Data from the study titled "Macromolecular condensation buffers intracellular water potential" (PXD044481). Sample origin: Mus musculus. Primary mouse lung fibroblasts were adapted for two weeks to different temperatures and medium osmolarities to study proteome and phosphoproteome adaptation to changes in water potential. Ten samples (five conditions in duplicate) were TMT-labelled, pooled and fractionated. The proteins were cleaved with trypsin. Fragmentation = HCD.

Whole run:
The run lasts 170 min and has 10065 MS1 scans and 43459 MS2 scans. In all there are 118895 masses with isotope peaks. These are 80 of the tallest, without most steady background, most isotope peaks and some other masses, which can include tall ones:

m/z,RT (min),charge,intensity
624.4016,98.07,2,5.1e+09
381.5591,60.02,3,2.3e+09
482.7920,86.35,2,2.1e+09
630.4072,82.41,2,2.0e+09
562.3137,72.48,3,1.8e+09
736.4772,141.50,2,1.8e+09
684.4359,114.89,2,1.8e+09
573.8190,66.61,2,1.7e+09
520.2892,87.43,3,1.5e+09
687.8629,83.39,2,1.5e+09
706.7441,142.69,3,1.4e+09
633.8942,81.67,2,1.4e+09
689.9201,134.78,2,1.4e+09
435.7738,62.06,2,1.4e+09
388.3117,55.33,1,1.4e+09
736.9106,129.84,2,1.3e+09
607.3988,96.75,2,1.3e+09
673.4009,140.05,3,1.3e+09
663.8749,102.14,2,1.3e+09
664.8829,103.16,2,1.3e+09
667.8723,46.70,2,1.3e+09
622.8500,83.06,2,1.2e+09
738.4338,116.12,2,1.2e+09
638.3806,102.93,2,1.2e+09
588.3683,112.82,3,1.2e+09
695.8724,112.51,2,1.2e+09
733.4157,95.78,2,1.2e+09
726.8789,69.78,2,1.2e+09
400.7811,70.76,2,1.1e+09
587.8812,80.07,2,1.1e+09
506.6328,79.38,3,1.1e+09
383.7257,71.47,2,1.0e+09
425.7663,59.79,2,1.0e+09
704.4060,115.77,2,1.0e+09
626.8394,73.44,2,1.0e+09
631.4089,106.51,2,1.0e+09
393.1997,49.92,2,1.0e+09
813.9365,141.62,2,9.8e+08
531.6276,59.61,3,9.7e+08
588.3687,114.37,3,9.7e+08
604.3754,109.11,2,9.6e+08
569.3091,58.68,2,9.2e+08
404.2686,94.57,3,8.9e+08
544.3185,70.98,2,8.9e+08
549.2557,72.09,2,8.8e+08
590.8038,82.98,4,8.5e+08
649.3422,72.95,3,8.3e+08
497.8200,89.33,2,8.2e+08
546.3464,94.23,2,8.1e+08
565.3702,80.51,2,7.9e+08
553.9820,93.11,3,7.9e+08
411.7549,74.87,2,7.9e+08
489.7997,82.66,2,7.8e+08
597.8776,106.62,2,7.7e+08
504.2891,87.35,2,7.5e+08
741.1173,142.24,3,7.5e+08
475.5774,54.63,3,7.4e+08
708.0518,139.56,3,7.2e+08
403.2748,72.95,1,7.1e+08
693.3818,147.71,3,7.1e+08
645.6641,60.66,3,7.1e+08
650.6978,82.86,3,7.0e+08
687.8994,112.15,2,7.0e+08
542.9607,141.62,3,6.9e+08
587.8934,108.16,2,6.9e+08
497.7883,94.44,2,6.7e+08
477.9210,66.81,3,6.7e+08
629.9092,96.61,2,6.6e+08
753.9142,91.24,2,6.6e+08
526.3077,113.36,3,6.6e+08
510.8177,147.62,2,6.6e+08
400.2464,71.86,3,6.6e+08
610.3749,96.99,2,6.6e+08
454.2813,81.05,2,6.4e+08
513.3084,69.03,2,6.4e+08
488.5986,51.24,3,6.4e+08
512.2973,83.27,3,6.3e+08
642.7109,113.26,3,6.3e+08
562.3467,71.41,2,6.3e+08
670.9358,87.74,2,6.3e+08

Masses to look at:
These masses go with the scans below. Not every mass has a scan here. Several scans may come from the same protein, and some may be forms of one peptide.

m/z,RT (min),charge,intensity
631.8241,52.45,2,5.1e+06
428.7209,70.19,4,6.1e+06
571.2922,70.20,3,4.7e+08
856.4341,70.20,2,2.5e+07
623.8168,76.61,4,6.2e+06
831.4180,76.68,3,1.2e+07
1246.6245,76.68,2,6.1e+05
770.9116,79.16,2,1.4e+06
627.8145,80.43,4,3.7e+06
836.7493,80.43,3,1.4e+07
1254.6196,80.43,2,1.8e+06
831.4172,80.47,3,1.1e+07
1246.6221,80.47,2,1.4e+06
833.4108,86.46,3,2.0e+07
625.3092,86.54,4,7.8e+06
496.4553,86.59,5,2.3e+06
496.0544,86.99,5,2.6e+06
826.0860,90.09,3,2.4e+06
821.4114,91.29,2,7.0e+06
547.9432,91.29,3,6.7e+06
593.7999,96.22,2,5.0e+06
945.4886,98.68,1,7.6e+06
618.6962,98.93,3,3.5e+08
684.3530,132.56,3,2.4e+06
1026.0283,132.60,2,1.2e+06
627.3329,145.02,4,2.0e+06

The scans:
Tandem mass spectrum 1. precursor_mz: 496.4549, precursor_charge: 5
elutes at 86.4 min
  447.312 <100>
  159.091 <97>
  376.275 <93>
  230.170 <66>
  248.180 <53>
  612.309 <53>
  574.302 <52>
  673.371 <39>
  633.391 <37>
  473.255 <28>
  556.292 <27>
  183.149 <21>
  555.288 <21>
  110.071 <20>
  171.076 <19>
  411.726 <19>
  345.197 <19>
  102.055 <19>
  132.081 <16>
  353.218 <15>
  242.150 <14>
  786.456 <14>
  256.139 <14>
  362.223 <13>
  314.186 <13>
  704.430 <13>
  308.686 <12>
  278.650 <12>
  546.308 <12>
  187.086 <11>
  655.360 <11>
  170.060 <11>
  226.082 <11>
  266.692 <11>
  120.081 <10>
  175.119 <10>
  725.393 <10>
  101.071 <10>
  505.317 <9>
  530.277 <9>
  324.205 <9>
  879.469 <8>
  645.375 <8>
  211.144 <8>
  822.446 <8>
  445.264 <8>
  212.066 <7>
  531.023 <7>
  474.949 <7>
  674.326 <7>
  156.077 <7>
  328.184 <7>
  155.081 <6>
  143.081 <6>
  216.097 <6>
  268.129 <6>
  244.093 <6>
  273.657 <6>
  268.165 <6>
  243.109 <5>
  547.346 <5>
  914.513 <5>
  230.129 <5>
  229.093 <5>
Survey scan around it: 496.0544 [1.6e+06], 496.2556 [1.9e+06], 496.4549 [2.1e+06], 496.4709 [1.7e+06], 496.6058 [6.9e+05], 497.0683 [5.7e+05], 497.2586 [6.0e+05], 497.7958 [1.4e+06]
Peptide: [+229.1629]-DQTVIQNTDGNNNEAWAK[+229.1629] isolated at M+2 [90%]
Ion assignments: 101.071 = Imm-Q, 102.055 = Imm-E, 159.091 = Imm-W, 216.097 = int NT, 226.082 = int NE-H2O, 229.093 = int NN, 230.170 = whole tag, 242.150 = int IQ, 243.109 = int QN, 244.093 = int NE, 308.686 = y3-NH3(2+), 345.197 = b1, 376.275 = y1, 445.264 = a2, 447.312 = y2, 473.255 = b2, 546.308 = a3, 556.292 = b3-H2O, 574.302 = b3, 633.391 = y3, 645.375 = a4, 655.360 = b4-H2O, 673.371 = b4, 674.326 = y10(2+), 704.430 = y4, 786.456 = b5, 914.513 = b6

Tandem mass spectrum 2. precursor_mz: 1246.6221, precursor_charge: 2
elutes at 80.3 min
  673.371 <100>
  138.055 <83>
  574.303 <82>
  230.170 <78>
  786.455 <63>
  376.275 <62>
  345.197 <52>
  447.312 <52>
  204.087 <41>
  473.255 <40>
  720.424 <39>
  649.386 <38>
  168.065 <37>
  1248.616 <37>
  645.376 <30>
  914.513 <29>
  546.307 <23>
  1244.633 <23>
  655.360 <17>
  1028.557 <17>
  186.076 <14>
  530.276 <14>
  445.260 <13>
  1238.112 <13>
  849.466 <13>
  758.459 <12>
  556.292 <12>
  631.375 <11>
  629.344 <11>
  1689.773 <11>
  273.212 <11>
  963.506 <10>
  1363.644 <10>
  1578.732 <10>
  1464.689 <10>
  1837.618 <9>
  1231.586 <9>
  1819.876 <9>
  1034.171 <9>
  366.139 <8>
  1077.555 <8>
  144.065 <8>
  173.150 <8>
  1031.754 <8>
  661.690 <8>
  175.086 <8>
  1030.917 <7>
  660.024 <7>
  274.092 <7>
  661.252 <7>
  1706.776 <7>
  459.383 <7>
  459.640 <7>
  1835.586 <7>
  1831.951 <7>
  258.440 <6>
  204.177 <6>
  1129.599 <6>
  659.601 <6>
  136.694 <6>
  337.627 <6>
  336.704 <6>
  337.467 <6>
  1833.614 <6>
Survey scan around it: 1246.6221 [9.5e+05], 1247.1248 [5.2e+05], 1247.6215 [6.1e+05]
Peptide: [+229.1629]-DQTVIQNTDGNNNEAW[+15.9949]AK[+229.1629] [90%]
Ion assignments: 230.170 = whole tag, 345.197 = b1, 376.275 = y1, 445.260 = a2, 447.312 = y2, 473.255 = b2, 546.307 = a3, 556.292 = b3-H2O, 574.303 = b3, 631.375 = y3-H2O, 645.376 = a4, 649.386 = y3, 655.360 = b4-H2O, 673.371 = b4, 720.424 = y4, 758.459 = a5, 786.455 = b5, 849.466 = y5, 914.513 = b6, 963.506 = y6, 1028.557 = b7, 1077.555 = y7, 1129.599 = b8, 1231.586 = y9-NH3, 1238.112 = precursor-NH3(2+), 1244.633 = b9, 1248.616 = y9, 1363.644 = y10, 1464.689 = y11, 1578.732 = y12, 1689.773 = y13-NH3, 1706.776 = y13, 1819.876 = y14

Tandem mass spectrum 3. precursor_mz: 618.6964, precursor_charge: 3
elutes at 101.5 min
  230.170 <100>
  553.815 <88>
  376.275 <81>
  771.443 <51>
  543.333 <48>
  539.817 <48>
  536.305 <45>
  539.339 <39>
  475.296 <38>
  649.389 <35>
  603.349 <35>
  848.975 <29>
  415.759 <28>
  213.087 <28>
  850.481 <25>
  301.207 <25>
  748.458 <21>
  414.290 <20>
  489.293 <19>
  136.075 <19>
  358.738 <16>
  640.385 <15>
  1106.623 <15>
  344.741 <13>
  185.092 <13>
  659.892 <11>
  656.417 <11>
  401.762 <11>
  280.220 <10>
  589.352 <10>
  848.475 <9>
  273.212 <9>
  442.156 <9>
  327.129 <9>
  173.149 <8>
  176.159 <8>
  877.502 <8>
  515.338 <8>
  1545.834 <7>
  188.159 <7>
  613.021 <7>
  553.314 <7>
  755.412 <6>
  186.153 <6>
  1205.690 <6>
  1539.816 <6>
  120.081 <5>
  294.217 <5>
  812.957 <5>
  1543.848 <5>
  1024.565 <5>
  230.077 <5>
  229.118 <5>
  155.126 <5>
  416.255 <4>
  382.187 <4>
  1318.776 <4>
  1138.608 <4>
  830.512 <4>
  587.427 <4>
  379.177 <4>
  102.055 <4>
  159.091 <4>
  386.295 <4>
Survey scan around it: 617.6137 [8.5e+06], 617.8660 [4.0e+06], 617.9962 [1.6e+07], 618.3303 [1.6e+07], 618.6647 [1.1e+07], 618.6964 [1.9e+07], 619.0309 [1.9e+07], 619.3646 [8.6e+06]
Peptide: [+229.1629]-K[+229.1629]ENFEVLC[+57.0215]K[+229.1629] [99%]
Ion assignments: 102.055 = Imm-E, 120.081 = Imm-F, 230.170 = whole tag, 294.217 = b1(2+), 358.738 = b2(2+), 376.275 = y1, 415.759 = b3(2+), 489.293 = b4(2+), 536.305 = y2, 553.815 = b5(2+), 587.427 = b1, 603.349 = b6(2+), 613.021 = precursor-NH3(3+), 649.389 = y3, 659.892 = b7(2+), 748.458 = y4, 830.512 = b3, 877.502 = y5, 1024.565 = y6, 1106.623 = b5, 1138.608 = y7, 1205.690 = b6, 1318.776 = b7

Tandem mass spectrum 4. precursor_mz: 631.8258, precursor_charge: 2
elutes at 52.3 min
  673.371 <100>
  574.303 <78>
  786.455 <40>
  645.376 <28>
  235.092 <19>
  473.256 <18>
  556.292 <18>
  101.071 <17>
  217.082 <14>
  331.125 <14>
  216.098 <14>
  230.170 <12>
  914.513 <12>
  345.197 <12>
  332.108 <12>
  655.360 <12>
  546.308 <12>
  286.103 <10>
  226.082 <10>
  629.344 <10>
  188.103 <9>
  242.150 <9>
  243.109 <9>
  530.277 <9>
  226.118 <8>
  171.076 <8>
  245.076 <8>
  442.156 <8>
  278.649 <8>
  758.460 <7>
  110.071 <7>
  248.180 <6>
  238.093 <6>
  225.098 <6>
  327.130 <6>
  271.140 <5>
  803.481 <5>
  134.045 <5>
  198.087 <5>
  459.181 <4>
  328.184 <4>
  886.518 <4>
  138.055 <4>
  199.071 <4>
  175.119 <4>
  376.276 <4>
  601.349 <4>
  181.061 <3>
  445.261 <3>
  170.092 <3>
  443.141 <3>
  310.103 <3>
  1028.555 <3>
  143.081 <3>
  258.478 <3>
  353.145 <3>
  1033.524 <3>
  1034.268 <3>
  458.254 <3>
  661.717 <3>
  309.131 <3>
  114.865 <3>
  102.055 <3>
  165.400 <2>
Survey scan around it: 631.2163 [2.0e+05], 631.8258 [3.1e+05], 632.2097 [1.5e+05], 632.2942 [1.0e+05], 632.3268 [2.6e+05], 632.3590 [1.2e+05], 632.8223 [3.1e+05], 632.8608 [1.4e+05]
Compared with scan 2, the neutral mass is about 1229.59 Da lighter. Shared peaks include scan 2's b1, b2, b3, b4, b5, b6 and b7. Moved by the same mass: scan 2's y11 to 235.092 (y2 here).
Peptide: [+229.1629]-DQTVIQNTD [99%]
Ion assignments: 101.071 = Imm-Q, 134.045 = y1, 188.103 = int NT-CO, 198.087 = int NT-H2O, 216.098 = int NT, 217.082 = y2-H2O, 230.170 = whole tag, 235.092 = y2, 242.150 = int IQ, 243.109 = int QN, 331.125 = y3-H2O, 332.108 = y3-NH3, 345.197 = b1, 445.261 = a2, 459.181 = y4-H2O, 473.256 = b2, 546.308 = a3, 556.292 = b3-H2O, 574.303 = b3, 645.376 = a4, 655.360 = b4-H2O, 673.371 = b4, 758.460 = a5, 786.455 = b5, 886.518 = a6, 914.513 = b6, 1028.555 = b7

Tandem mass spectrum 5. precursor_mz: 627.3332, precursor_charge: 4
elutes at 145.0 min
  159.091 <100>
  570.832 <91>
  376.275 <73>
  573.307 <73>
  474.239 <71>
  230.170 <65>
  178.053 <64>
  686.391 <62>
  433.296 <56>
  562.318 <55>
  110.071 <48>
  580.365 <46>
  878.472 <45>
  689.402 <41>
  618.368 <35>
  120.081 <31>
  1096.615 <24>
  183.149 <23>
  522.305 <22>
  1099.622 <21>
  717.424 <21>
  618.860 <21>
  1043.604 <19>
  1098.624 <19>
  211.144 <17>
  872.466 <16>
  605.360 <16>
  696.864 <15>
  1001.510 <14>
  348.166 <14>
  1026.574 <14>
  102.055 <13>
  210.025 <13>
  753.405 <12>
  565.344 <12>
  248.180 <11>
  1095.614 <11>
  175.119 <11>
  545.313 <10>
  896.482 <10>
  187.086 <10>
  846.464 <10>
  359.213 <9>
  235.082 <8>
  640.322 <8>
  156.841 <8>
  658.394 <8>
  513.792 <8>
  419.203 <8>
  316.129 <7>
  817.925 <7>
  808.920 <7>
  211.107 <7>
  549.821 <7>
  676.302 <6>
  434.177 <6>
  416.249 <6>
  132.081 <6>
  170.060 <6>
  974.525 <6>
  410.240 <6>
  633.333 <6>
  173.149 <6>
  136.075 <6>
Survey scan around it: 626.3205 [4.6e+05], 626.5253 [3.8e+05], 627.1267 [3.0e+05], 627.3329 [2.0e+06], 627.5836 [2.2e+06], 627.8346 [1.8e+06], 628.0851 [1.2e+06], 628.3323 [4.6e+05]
Peptide: [+229.1629]-EDVIWELLN[-17.0265]HAQEHFGK[+229.1629] [70%]
Ion assignments: 102.055 = Imm-E, 110.071 = Imm-H, 120.081 = Imm-F, 159.091 = Imm-W, 211.107 = int LN[-17.0265], 230.170 = whole tag, 235.082 = int N[-17.0265]H, 316.129 = int WE, 348.166 = int LN[-17.0265]H, 359.213 = b1, 376.275 = y1, 419.203 = int LN[-17.0265]HA, 433.296 = y2, 434.177 = int N[-17.0265]HAQ, 474.239 = b2, 545.313 = a3, 573.307 = b3, 580.365 = y3, 640.322 = y9(2+), 658.394 = a4, 686.391 = b4, 696.864 = y10(2+), 717.424 = y4, 753.405 = y11(2+), 808.920 = y12-H2O(2+), 817.925 = y12(2+), 846.464 = y5, 872.466 = b5, 974.525 = y6, 1001.510 = b6

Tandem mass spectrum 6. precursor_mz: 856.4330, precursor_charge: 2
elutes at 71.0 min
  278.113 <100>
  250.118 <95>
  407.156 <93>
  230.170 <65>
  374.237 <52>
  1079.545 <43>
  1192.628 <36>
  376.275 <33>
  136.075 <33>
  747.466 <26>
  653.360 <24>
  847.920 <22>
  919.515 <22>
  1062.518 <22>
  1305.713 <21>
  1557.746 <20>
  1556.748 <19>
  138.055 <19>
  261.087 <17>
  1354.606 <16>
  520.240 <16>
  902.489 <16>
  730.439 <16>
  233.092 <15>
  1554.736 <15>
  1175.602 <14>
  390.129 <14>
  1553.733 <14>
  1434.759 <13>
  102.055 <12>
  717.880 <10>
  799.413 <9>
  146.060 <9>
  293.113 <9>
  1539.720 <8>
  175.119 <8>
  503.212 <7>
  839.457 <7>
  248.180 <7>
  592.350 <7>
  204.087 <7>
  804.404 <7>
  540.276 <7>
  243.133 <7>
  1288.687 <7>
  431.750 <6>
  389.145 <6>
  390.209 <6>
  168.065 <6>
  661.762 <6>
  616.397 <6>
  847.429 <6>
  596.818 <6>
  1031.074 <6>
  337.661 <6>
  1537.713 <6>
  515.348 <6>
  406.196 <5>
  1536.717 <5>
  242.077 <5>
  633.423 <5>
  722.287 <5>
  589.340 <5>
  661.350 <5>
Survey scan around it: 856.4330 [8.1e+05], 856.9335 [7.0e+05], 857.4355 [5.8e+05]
Peptide: NYELLC[+57.0215]GDNTRK[+229.1629] [99%]
Ion assignments: 102.055 = Imm-E, 136.075 = Imm-Y, 230.170 = whole tag, 243.133 = int EL, 250.118 = a2, 261.087 = b2-NH3, 278.113 = b2, 293.113 = int YE, 376.275 = y1, 389.145 = b3-H2O, 390.129 = b3-NH3, 406.196 = int YEL, 407.156 = b3, 503.212 = b4-NH3, 515.348 = y2-NH3, 520.240 = b4, 540.276 = y7(2+), 596.818 = y8(2+), 616.397 = y3-NH3, 633.423 = y3, 653.360 = y9(2+), 717.880 = y10(2+), 730.439 = y4-NH3, 747.466 = y4, 799.413 = y11(2+), 847.429 = precursor-H2O(2+), 847.920 = precursor-NH3(2+), 902.489 = y6-NH3, 919.515 = y6, 1062.518 = y7-NH3, 1079.545 = y7, 1175.602 = y8-NH3, 1192.628 = y8, 1288.687 = y9-NH3, 1305.713 = y9, 1434.759 = y10

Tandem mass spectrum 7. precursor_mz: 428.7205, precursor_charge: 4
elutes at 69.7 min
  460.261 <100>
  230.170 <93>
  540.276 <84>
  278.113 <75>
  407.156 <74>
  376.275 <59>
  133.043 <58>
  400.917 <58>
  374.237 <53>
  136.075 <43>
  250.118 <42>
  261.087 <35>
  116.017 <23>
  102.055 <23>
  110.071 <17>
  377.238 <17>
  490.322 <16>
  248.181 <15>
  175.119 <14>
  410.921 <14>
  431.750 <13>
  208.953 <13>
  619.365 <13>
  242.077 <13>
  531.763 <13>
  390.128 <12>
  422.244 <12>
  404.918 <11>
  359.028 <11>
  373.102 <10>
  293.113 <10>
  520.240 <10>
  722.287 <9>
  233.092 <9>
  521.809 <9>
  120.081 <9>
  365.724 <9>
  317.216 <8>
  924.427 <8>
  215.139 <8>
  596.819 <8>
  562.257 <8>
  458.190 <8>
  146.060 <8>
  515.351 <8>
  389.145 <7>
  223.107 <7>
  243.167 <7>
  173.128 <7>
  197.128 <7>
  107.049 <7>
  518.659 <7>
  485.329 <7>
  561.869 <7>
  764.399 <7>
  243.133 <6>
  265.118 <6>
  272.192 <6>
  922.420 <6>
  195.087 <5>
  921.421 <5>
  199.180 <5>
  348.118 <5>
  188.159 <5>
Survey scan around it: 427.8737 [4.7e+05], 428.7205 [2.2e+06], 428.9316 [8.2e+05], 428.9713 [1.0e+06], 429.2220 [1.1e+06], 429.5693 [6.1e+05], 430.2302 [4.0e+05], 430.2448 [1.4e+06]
Same neutral mass as scan 6, in a different charge state. Shared peaks include scan 6's b2, b3, b4, y1, y7(2+) and y8(2+).
Peptide: NYELLC[+57.0215]GDNTRK[+229.1629] [99%]
Ion assignments: 102.055 = Imm-E, 133.043 = Imm-C(cam), 136.075 = Imm-Y, 215.139 = int EL-CO, 230.170 = whole tag, 243.133 = int EL, 250.118 = a2, 261.087 = b2-NH3, 265.118 = int YE-CO, 278.113 = b2, 293.113 = int YE, 317.216 = y3(2+), 365.724 = y4-NH3(2+), 374.237 = y4(2+), 376.275 = y1, 389.145 = b3-H2O, 390.128 = b3-NH3, 407.156 = b3, 431.750 = y5(2+), 460.261 = y6(2+), 515.351 = y2-NH3, 520.240 = b4, 531.763 = y7-NH3(2+), 540.276 = y7(2+), 596.819 = y8(2+)

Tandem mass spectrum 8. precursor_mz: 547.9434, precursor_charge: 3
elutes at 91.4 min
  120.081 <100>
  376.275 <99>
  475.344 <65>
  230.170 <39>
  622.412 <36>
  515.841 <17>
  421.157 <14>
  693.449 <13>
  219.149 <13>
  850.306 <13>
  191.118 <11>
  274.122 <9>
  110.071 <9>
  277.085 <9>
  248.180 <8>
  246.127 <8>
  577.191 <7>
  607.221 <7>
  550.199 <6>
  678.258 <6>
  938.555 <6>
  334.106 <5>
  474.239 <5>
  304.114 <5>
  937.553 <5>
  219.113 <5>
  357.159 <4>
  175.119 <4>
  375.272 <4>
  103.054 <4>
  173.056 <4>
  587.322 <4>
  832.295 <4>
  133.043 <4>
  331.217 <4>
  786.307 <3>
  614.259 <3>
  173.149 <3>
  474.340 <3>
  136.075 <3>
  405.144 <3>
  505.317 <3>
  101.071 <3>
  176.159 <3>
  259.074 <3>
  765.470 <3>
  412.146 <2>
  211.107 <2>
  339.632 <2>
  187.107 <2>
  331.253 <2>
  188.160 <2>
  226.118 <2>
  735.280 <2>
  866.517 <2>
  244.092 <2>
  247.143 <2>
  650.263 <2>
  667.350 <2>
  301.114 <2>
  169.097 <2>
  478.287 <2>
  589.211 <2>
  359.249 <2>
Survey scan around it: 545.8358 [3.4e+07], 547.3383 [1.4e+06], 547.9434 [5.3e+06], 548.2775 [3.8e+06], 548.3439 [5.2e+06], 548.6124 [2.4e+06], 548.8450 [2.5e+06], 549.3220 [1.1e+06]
Peptide: C[+57.0215]LM[+15.9949]EGAGDVAFVK[+229.1629] [99%]
Ion assignments: 120.081 = Imm-F, 133.043 = a1, 173.056 = int GD, 191.118 = int AF-CO, 219.113 = int AF, 219.149 = int FV-CO, 230.170 = whole tag, 244.092 = int AGD, 246.127 = a2, 247.143 = int FV, 259.074 = int M[+15.9949]E-H2O, 274.122 = b2, 277.085 = int M[+15.9949]E, 301.114 = int GAGD, 334.106 = int M[+15.9949]EG, 357.159 = b3-CH4SO, 359.249 = y1-NH3, 376.275 = y1, 405.144 = int M[+15.9949]EGA, 421.157 = b3, 475.344 = y2, 550.199 = b4, 589.211 = b5-H2O, 607.221 = b5, 614.259 = b6-CH4SO, 622.412 = y3, 650.263 = a6, 678.258 = b6, 693.449 = y4, 735.280 = b7, 786.307 = b8-CH4SO, 832.295 = b8-H2O, 850.306 = b8

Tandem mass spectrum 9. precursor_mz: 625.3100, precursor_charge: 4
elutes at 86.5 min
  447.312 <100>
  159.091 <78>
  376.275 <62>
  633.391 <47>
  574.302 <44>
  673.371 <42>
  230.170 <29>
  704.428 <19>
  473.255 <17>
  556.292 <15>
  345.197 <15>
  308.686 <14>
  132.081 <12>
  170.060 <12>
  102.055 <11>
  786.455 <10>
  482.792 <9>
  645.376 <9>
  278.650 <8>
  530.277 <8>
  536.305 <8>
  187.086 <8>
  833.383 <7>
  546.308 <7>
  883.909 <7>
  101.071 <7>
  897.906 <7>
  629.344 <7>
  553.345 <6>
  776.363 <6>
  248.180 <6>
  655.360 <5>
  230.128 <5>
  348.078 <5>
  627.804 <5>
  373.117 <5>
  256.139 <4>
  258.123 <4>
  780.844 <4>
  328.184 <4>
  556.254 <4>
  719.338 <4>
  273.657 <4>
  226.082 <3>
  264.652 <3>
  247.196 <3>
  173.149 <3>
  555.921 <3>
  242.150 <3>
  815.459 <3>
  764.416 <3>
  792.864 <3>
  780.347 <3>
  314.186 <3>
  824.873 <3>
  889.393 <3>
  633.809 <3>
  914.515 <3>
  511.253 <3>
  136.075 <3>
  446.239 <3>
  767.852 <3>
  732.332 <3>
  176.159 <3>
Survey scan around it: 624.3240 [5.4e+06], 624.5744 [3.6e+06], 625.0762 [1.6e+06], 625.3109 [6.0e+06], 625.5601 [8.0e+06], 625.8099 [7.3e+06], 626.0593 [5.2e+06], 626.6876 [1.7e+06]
Relative to scan 2, this peptide measures about 5.98 Da heavier. Recurring here: scan 2's b1, b2, b3, b4, b5, b6, y1 and y2.
Peptide: [+229.1629]-DQTVIQNTDGNNNEAWAK[+229.1629] plus a sodium ion in place of a proton (+21.982 Da), site not determined [90%]
Ion assignments: 101.071 = Imm-Q, 102.055 = Imm-E, 159.091 = Imm-W, 230.128 = int AW-CO, 230.170 = whole tag, 242.150 = int IQ, 258.123 = int AW, 308.686 = y3-NH3(2+), 345.197 = b1, 376.275 = y1, 447.312 = y2, 473.255 = b2, 546.308 = a3, 556.292 = b3-H2O, 574.302 = b3, 633.391 = y3, 645.376 = a4, 655.360 = b4-H2O, 673.371 = b4, 704.428 = y4, 786.455 = b5, 792.864 = y12(2+), 815.459 = y5-H2O, 914.515 = b6

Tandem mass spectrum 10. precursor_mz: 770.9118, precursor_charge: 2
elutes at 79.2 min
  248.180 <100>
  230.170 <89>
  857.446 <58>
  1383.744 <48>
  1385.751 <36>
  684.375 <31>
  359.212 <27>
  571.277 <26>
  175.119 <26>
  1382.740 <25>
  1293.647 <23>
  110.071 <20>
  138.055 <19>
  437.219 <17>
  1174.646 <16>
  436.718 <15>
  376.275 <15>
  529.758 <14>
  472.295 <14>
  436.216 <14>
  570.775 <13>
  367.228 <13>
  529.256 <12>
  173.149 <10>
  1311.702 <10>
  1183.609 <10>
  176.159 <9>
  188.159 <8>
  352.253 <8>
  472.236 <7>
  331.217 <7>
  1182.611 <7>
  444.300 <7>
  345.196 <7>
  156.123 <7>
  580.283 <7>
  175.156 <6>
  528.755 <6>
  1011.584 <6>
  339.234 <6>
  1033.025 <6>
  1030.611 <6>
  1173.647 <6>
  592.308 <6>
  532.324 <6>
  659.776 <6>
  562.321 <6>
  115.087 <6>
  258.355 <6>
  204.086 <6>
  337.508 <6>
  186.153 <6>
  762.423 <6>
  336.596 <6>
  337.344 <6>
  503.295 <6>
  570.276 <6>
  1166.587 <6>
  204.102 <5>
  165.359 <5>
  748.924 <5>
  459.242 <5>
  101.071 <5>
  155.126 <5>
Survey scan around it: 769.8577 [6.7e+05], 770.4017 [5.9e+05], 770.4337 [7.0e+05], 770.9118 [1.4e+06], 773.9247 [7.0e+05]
Peptide: [+229.1629]-ELPDPQESIQR [60%]
Ion assignments: 101.071 = Imm-Q, 175.119 = y1, 230.170 = whole tag, 331.217 = a1, 359.212 = b1, 444.300 = a2, 472.295 = b2, 503.295 = y4, 684.375 = b4, 857.446 = y7, 1182.611 = y10, 1183.609 = y10 isotope

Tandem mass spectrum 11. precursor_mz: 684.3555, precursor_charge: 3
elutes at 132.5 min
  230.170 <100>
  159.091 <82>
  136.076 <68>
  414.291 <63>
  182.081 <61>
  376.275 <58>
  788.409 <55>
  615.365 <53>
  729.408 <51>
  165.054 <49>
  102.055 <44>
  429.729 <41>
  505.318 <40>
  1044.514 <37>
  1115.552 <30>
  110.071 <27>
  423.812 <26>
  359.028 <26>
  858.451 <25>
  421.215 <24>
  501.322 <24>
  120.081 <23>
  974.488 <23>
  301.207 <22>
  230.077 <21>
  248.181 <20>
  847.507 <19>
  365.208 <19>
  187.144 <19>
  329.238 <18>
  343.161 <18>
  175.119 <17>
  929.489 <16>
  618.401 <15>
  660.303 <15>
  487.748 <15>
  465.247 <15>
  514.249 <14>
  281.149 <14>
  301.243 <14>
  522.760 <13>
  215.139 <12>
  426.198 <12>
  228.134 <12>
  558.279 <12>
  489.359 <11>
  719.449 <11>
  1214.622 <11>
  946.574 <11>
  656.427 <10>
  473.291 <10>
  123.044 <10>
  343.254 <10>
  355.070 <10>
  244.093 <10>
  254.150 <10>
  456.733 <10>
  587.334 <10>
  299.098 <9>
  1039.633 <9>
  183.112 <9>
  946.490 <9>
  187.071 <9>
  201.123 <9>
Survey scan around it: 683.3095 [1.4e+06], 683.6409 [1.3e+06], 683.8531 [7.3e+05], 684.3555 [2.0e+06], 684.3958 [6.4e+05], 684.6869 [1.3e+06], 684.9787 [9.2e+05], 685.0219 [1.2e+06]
Peptide: [+229.1629]-AISNNEADAVTLDGGLVY [99%]
Ion assignments: 102.055 = Imm-E, 136.076 = Imm-Y, 182.081 = y1, 228.134 = int GGL, 230.077 = int DGG, 230.170 = whole tag, 281.149 = y2, 301.207 = b1, 343.161 = int LDGG, 414.291 = b2, 501.322 = b3, 615.365 = b4, 729.408 = b5, 858.451 = b6, 929.489 = b7, 1044.514 = b8, 1115.552 = b9, 1214.622 = b10

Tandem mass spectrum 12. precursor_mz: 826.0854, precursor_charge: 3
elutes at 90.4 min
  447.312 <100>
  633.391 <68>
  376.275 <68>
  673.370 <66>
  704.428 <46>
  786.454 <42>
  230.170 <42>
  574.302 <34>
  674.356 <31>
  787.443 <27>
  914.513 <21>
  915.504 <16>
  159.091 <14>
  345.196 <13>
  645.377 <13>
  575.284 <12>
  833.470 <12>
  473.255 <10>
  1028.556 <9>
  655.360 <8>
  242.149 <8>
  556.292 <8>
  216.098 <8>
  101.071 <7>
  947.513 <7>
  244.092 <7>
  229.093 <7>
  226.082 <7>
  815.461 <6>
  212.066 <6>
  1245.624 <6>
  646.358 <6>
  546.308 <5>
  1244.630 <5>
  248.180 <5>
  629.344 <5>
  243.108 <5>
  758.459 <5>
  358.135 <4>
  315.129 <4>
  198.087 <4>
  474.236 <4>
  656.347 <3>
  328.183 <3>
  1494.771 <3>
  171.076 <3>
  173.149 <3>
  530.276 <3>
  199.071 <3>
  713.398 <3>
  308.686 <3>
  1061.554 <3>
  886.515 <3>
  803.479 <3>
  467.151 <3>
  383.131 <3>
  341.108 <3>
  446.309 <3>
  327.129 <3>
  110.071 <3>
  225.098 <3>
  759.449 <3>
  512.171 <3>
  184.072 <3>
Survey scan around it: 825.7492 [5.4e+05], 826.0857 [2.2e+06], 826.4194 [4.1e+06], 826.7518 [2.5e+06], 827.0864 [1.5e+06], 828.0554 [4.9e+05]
Against scan 2, this peptide measures about 16.00 Da lighter. Shared peaks include that scan's b3, b4, b5, b6, b7, b9, y1 and y2. Moved by the same mass: scan 2's y3 to 633.391, y4 to 704.428, y5 to 833.470, y6 to 947.513, y7 to 1061.554.
Peptide: [+229.1629]-DQTVIQNTDGNNNEAWAK[+229.1629] [99%]
Ion assignments: 101.071 = Imm-Q, 159.091 = Imm-W, 198.087 = int NT-H2O, 216.098 = int NT, 226.082 = int NE-H2O, 229.093 = int NN, 230.170 = whole tag, 242.149 = int IQ, 243.108 = int QN, 244.092 = int NE, 308.686 = y3-NH3(2+), 315.129 = int NEA, 345.196 = b1, 358.135 = int NNE, 376.275 = y1, 447.312 = y2, 473.255 = b2, 546.308 = a3, 556.292 = b3-H2O, 574.302 = b3, 633.391 = y3, 645.377 = a4, 655.360 = b4-H2O, 656.347 = b4-NH3, 673.370 = b4, 704.428 = y4, 758.459 = a5, 786.454 = b5, 815.461 = y5-H2O, 833.470 = y5, 886.515 = a6, 914.513 = b6, 947.513 = y6, 1028.556 = b7, 1061.554 = y7, 1244.630 = b9, 1245.624 = b9 isotope

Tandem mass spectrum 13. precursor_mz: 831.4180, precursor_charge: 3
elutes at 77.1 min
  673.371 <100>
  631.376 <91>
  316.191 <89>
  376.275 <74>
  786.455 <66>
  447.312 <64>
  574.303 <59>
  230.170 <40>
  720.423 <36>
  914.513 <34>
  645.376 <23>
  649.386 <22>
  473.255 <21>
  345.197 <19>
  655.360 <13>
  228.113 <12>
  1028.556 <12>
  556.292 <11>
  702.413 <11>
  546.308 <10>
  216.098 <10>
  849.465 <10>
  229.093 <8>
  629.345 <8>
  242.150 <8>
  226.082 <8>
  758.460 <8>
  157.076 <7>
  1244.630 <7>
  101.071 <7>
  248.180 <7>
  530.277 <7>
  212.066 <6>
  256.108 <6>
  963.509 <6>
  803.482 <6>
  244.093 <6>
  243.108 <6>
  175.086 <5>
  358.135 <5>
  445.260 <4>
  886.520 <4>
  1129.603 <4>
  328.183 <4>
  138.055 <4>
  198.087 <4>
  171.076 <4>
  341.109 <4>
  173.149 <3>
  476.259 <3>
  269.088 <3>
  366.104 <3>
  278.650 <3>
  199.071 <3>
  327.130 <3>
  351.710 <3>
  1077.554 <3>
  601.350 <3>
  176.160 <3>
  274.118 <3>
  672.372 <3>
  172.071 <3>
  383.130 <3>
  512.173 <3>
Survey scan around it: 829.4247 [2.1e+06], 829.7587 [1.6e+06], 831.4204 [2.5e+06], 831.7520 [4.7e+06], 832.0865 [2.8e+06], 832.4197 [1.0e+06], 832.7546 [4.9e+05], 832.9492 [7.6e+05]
Same neutral mass as scan 2, at another charge, but 3 min earlier. Shared peaks include that scan's b9, y1, y2, y3, y4, y5, y6 and y7.
Peptide: [+229.1629]-DQTVIQNTDGNNNEAW[+15.9949]AK[+229.1629] [90%]
Ion assignments: 101.071 = Imm-Q, 172.071 = int GN, 198.087 = int NT-H2O, 216.098 = int NT, 226.082 = int NE-H2O, 229.093 = int NN, 230.170 = whole tag, 242.150 = int IQ, 243.108 = int QN, 244.093 = int NE, 274.118 = int AW[+15.9949], 345.197 = b1, 358.135 = int NNE, 376.275 = y1, 445.260 = a2, 447.312 = y2, 473.255 = b2, 530.277 = y7-H2O(2+), 546.308 = a3, 556.292 = b3-H2O, 574.303 = b3, 631.376 = y3-H2O, 645.376 = a4, 649.386 = y3, 655.360 = b4-H2O, 673.371 = b4, 702.413 = y4-H2O, 720.423 = y4, 758.460 = a5, 786.455 = b5, 849.465 = y5, 886.520 = a6, 914.513 = b6, 963.509 = y6, 1028.556 = b7, 1077.554 = y7, 1129.603 = b8, 1244.630 = b9

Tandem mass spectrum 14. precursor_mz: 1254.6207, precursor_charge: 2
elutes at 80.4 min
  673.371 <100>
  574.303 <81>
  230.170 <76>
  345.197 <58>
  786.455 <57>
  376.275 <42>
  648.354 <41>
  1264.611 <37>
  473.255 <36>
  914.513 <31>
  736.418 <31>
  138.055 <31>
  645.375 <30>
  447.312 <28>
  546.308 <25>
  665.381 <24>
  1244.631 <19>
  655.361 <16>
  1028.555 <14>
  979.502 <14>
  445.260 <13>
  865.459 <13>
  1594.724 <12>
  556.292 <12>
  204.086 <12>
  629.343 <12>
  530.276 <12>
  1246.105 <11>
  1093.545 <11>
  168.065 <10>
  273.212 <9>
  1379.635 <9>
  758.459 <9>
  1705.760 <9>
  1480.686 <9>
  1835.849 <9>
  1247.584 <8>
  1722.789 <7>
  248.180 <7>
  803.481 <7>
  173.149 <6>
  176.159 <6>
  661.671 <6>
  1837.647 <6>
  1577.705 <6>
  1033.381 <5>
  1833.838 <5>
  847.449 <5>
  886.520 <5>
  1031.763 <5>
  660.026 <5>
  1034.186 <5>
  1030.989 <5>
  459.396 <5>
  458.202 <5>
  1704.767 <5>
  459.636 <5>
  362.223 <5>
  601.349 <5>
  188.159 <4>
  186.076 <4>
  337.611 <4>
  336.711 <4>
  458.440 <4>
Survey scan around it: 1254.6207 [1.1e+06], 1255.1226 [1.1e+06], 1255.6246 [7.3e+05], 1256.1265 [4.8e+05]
Relative to scan 12, the neutral mass is about 31.99 Da heavier. Recurring here: scan 12's b3, b4, b5, b6, b7, b9, y1 and y2. Shifted by that mass: that scan's y3 to 665.381, y4 to 736.418, y5 to 865.459, y6 to 979.502, y7 to 1093.545.
Peptide: [+229.1629]-DQTVIQNTDGNNNEAW[+31.9898]AK[+229.1629] [90%]
Ion assignments: 230.170 = whole tag, 345.197 = b1, 376.275 = y1, 445.260 = a2, 447.312 = y2, 473.255 = b2, 546.308 = a3, 556.292 = b3-H2O, 574.303 = b3, 645.375 = a4, 648.354 = y3-NH3, 655.361 = b4-H2O, 665.381 = y3, 673.371 = b4, 736.418 = y4, 758.459 = a5, 786.455 = b5, 847.449 = y5-H2O, 865.459 = y5, 886.520 = a6, 914.513 = b6, 979.502 = y6, 1028.555 = b7, 1093.545 = y7, 1244.631 = b9, 1246.105 = precursor-NH3(2+), 1247.584 = y9-NH3, 1264.611 = y9, 1379.635 = y10, 1480.686 = y11, 1577.705 = y12-NH3, 1594.724 = y12, 1704.767 = y13-H2O, 1705.760 = y13-NH3, 1722.789 = y13

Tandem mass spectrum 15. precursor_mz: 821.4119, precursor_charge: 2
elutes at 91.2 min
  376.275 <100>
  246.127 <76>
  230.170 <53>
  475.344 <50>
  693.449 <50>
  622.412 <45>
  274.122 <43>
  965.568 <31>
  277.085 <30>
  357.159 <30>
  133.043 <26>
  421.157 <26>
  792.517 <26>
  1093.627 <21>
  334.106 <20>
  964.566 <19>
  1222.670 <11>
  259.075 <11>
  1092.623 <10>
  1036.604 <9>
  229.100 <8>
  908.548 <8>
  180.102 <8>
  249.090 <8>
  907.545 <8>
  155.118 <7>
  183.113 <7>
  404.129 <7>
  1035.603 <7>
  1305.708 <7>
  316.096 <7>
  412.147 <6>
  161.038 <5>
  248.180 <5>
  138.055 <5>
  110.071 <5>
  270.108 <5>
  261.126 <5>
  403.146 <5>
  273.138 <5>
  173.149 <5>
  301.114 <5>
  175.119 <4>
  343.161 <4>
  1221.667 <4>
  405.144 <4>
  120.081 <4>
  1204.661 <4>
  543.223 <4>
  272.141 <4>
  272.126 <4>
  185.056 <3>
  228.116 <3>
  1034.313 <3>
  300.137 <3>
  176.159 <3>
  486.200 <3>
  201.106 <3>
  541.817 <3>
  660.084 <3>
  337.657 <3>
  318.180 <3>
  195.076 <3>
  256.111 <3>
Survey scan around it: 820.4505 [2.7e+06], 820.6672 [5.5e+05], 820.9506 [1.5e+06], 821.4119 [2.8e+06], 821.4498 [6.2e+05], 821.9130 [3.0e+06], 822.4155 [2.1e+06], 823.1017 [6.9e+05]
The same neutral mass as scan 8, at another charge and at about the same time. Recurring here: scan 8's b2, b3, y1, y2, y3 and y4.
Peptide: C[+57.0215]LM[+15.9949]EGAGDVAFVK[+229.1629] [99%]
Ion assignments: 120.081 = Imm-F, 133.043 = a1, 230.170 = whole tag, 246.127 = a2, 249.090 = int M[+15.9949]E-CO, 256.111 = b2-H2O, 259.075 = int M[+15.9949]E-H2O, 261.126 = int LM[+15.9949], 272.126 = int GDV, 274.122 = b2, 277.085 = int M[+15.9949]E, 301.114 = int GAGD, 316.096 = int M[+15.9949]EG-H2O, 318.180 = int VAF, 334.106 = int M[+15.9949]EG, 343.161 = int AGDV, 357.159 = b3-CH4SO, 376.275 = y1, 403.146 = b3-H2O, 405.144 = int M[+15.9949]EGA, 421.157 = b3, 475.344 = y2, 486.200 = b4-CH4SO, 543.223 = b5-CH4SO, 622.412 = y3, 693.449 = y4, 792.517 = y5, 907.545 = y6, 908.548 = y6 isotope, 964.566 = y7, 1035.603 = y8, 1036.604 = y8 isotope, 1092.623 = y9, 1221.667 = y10

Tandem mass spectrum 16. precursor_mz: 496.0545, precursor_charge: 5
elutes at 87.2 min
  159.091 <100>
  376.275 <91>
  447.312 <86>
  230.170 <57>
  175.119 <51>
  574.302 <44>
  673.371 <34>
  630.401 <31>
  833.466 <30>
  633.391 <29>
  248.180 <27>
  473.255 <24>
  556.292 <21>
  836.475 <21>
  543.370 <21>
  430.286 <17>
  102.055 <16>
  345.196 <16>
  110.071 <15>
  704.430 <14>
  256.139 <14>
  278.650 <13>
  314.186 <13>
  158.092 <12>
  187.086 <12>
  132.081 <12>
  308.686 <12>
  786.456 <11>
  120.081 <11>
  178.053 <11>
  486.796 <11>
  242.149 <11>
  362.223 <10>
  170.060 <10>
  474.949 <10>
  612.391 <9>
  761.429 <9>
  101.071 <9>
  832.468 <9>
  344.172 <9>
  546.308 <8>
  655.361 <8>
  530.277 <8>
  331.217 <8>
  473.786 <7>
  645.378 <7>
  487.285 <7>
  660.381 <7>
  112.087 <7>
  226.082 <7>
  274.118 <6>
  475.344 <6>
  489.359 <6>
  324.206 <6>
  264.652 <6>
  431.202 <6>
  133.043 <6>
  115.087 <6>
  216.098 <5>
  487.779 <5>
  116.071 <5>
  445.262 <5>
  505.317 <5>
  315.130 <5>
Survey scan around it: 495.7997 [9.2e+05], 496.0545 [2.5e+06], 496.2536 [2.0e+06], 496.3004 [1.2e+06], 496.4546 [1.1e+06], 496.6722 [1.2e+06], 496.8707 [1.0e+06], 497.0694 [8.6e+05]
Same neutral mass as scan 12, in a different charge state, but 3 min earlier. Shared peaks include scan 12's b3, b4, b5, y1, y2, y3, y4 and y5.
Peptide: [+229.1629]-DQTVIQNTDGNNNEAWAK[+229.1629] [99%]
Ion assignments: 101.071 = Imm-Q, 102.055 = Imm-E, 159.091 = Imm-W, 216.098 = int NT, 230.170 = whole tag, 242.149 = int IQ, 308.686 = y3-NH3(2+), 315.130 = int NEA, 345.196 = b1, 376.275 = y1, 430.286 = y2-NH3, 445.262 = a2, 447.312 = y2, 473.255 = b2, 546.308 = a3, 556.292 = b3-H2O, 574.302 = b3, 633.391 = y3, 645.378 = a4, 655.361 = b4-H2O, 673.371 = b4, 704.430 = y4, 786.456 = b5, 833.466 = y5

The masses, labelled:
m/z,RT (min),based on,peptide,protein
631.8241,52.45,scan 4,[+229.1629]-DQTVIQNTD,"TF of Bos taurus, a contaminant"
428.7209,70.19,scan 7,NYELLC[+57.0215]GDNTRK[+229.1629],"TF of Bos taurus, a contaminant"
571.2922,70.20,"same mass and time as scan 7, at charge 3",NYELLC[+57.0215]GDNTRK[+229.1629],"TF of Bos taurus, a contaminant"
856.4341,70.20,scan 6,NYELLC[+57.0215]GDNTRK[+229.1629],"TF of Bos taurus, a contaminant"
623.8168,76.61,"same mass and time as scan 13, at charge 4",[+229.1629]-DQTVIQNTDGNNNEAW[+15.9949]AK[+229.1629],"TF of Bos taurus, a contaminant"
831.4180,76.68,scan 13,[+229.1629]-DQTVIQNTDGNNNEAW[+15.9949]AK[+229.1629],"TF of Bos taurus, a contaminant"
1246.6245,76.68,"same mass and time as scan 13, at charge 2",[+229.1629]-DQTVIQNTDGNNNEAW[+15.9949]AK[+229.1629],"TF of Bos taurus, a contaminant"
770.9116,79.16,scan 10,[+229.1629]-ELPDPQESIQR (uncertain),"TF of Bos taurus, a contaminant, if the peptide is right"
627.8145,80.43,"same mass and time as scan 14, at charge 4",[+229.1629]-DQTVIQNTDGNNNEAW[+31.9898]AK[+229.1629],"TF of Bos taurus, a contaminant"
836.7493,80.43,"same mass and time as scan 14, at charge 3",[+229.1629]-DQTVIQNTDGNNNEAW[+31.9898]AK[+229.1629],"TF of Bos taurus, a contaminant"
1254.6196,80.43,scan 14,[+229.1629]-DQTVIQNTDGNNNEAW[+31.9898]AK[+229.1629],"TF of Bos taurus, a contaminant"
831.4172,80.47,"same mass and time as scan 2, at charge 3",[+229.1629]-DQTVIQNTDGNNNEAW[+15.9949]AK[+229.1629],"TF of Bos taurus, a contaminant"
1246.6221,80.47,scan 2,[+229.1629]-DQTVIQNTDGNNNEAW[+15.9949]AK[+229.1629],"TF of Bos taurus, a contaminant"
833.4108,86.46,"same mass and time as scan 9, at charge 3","[+229.1629]-DQTVIQNTDGNNNEAWAK[+229.1629], carrying a sodium ion in place of a proton (+21.982 Da) at an undetermined site","TF of Bos taurus, a contaminant"
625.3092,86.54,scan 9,[+229.1629]-DQTVIQNTDGNNNEAWAK[+229.1629] + a sodium ion in place of a proton (+21.982 Da) (site open),"TF of Bos taurus, a contaminant"
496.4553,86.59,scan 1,[+229.1629]-DQTVIQNTDGNNNEAWAK[+229.1629] isolated at M+2,"TF of Bos taurus, a contaminant"
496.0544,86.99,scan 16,[+229.1629]-DQTVIQNTDGNNNEAWAK[+229.1629],"TF of Bos taurus, a contaminant"
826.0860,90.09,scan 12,[+229.1629]-DQTVIQNTDGNNNEAWAK[+229.1629],"TF of Bos taurus, a contaminant"
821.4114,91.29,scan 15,C[+57.0215]LM[+15.9949]EGAGDVAFVK[+229.1629],"TF of Bos taurus, a contaminant"
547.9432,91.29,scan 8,C[+57.0215]LM[+15.9949]EGAGDVAFVK[+229.1629],"TF of Bos taurus, a contaminant"
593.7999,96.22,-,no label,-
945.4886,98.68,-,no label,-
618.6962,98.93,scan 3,[+229.1629]-K[+229.1629]ENFEVLC[+57.0215]K[+229.1629],"TF of Bos taurus, a contaminant"
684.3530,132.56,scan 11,[+229.1629]-AISNNEADAVTLDGGLVY,"TF of Bos taurus, a contaminant"
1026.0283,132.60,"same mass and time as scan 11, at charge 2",[+229.1629]-AISNNEADAVTLDGGLVY,"TF of Bos taurus, a contaminant"
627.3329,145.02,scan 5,[+229.1629]-EDVIWELLN[-17.0265]HAQEHFGK[+229.1629] (uncertain),"TF of Bos taurus, a contaminant, if the peptide is right"

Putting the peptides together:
- Scans 1, 2, 3, 4, 6, 7, 8, 9, 11, 12, 13, 14, 15 and 16: 6 peptides of Serotransferrin (TF, Q29443, Bos taurus), a common contaminant. These scans cover residues 69-86, 217-229, 245-256, 561-578 and 582-590 of its 704 residues. Scans 5 and 10 may belong here too.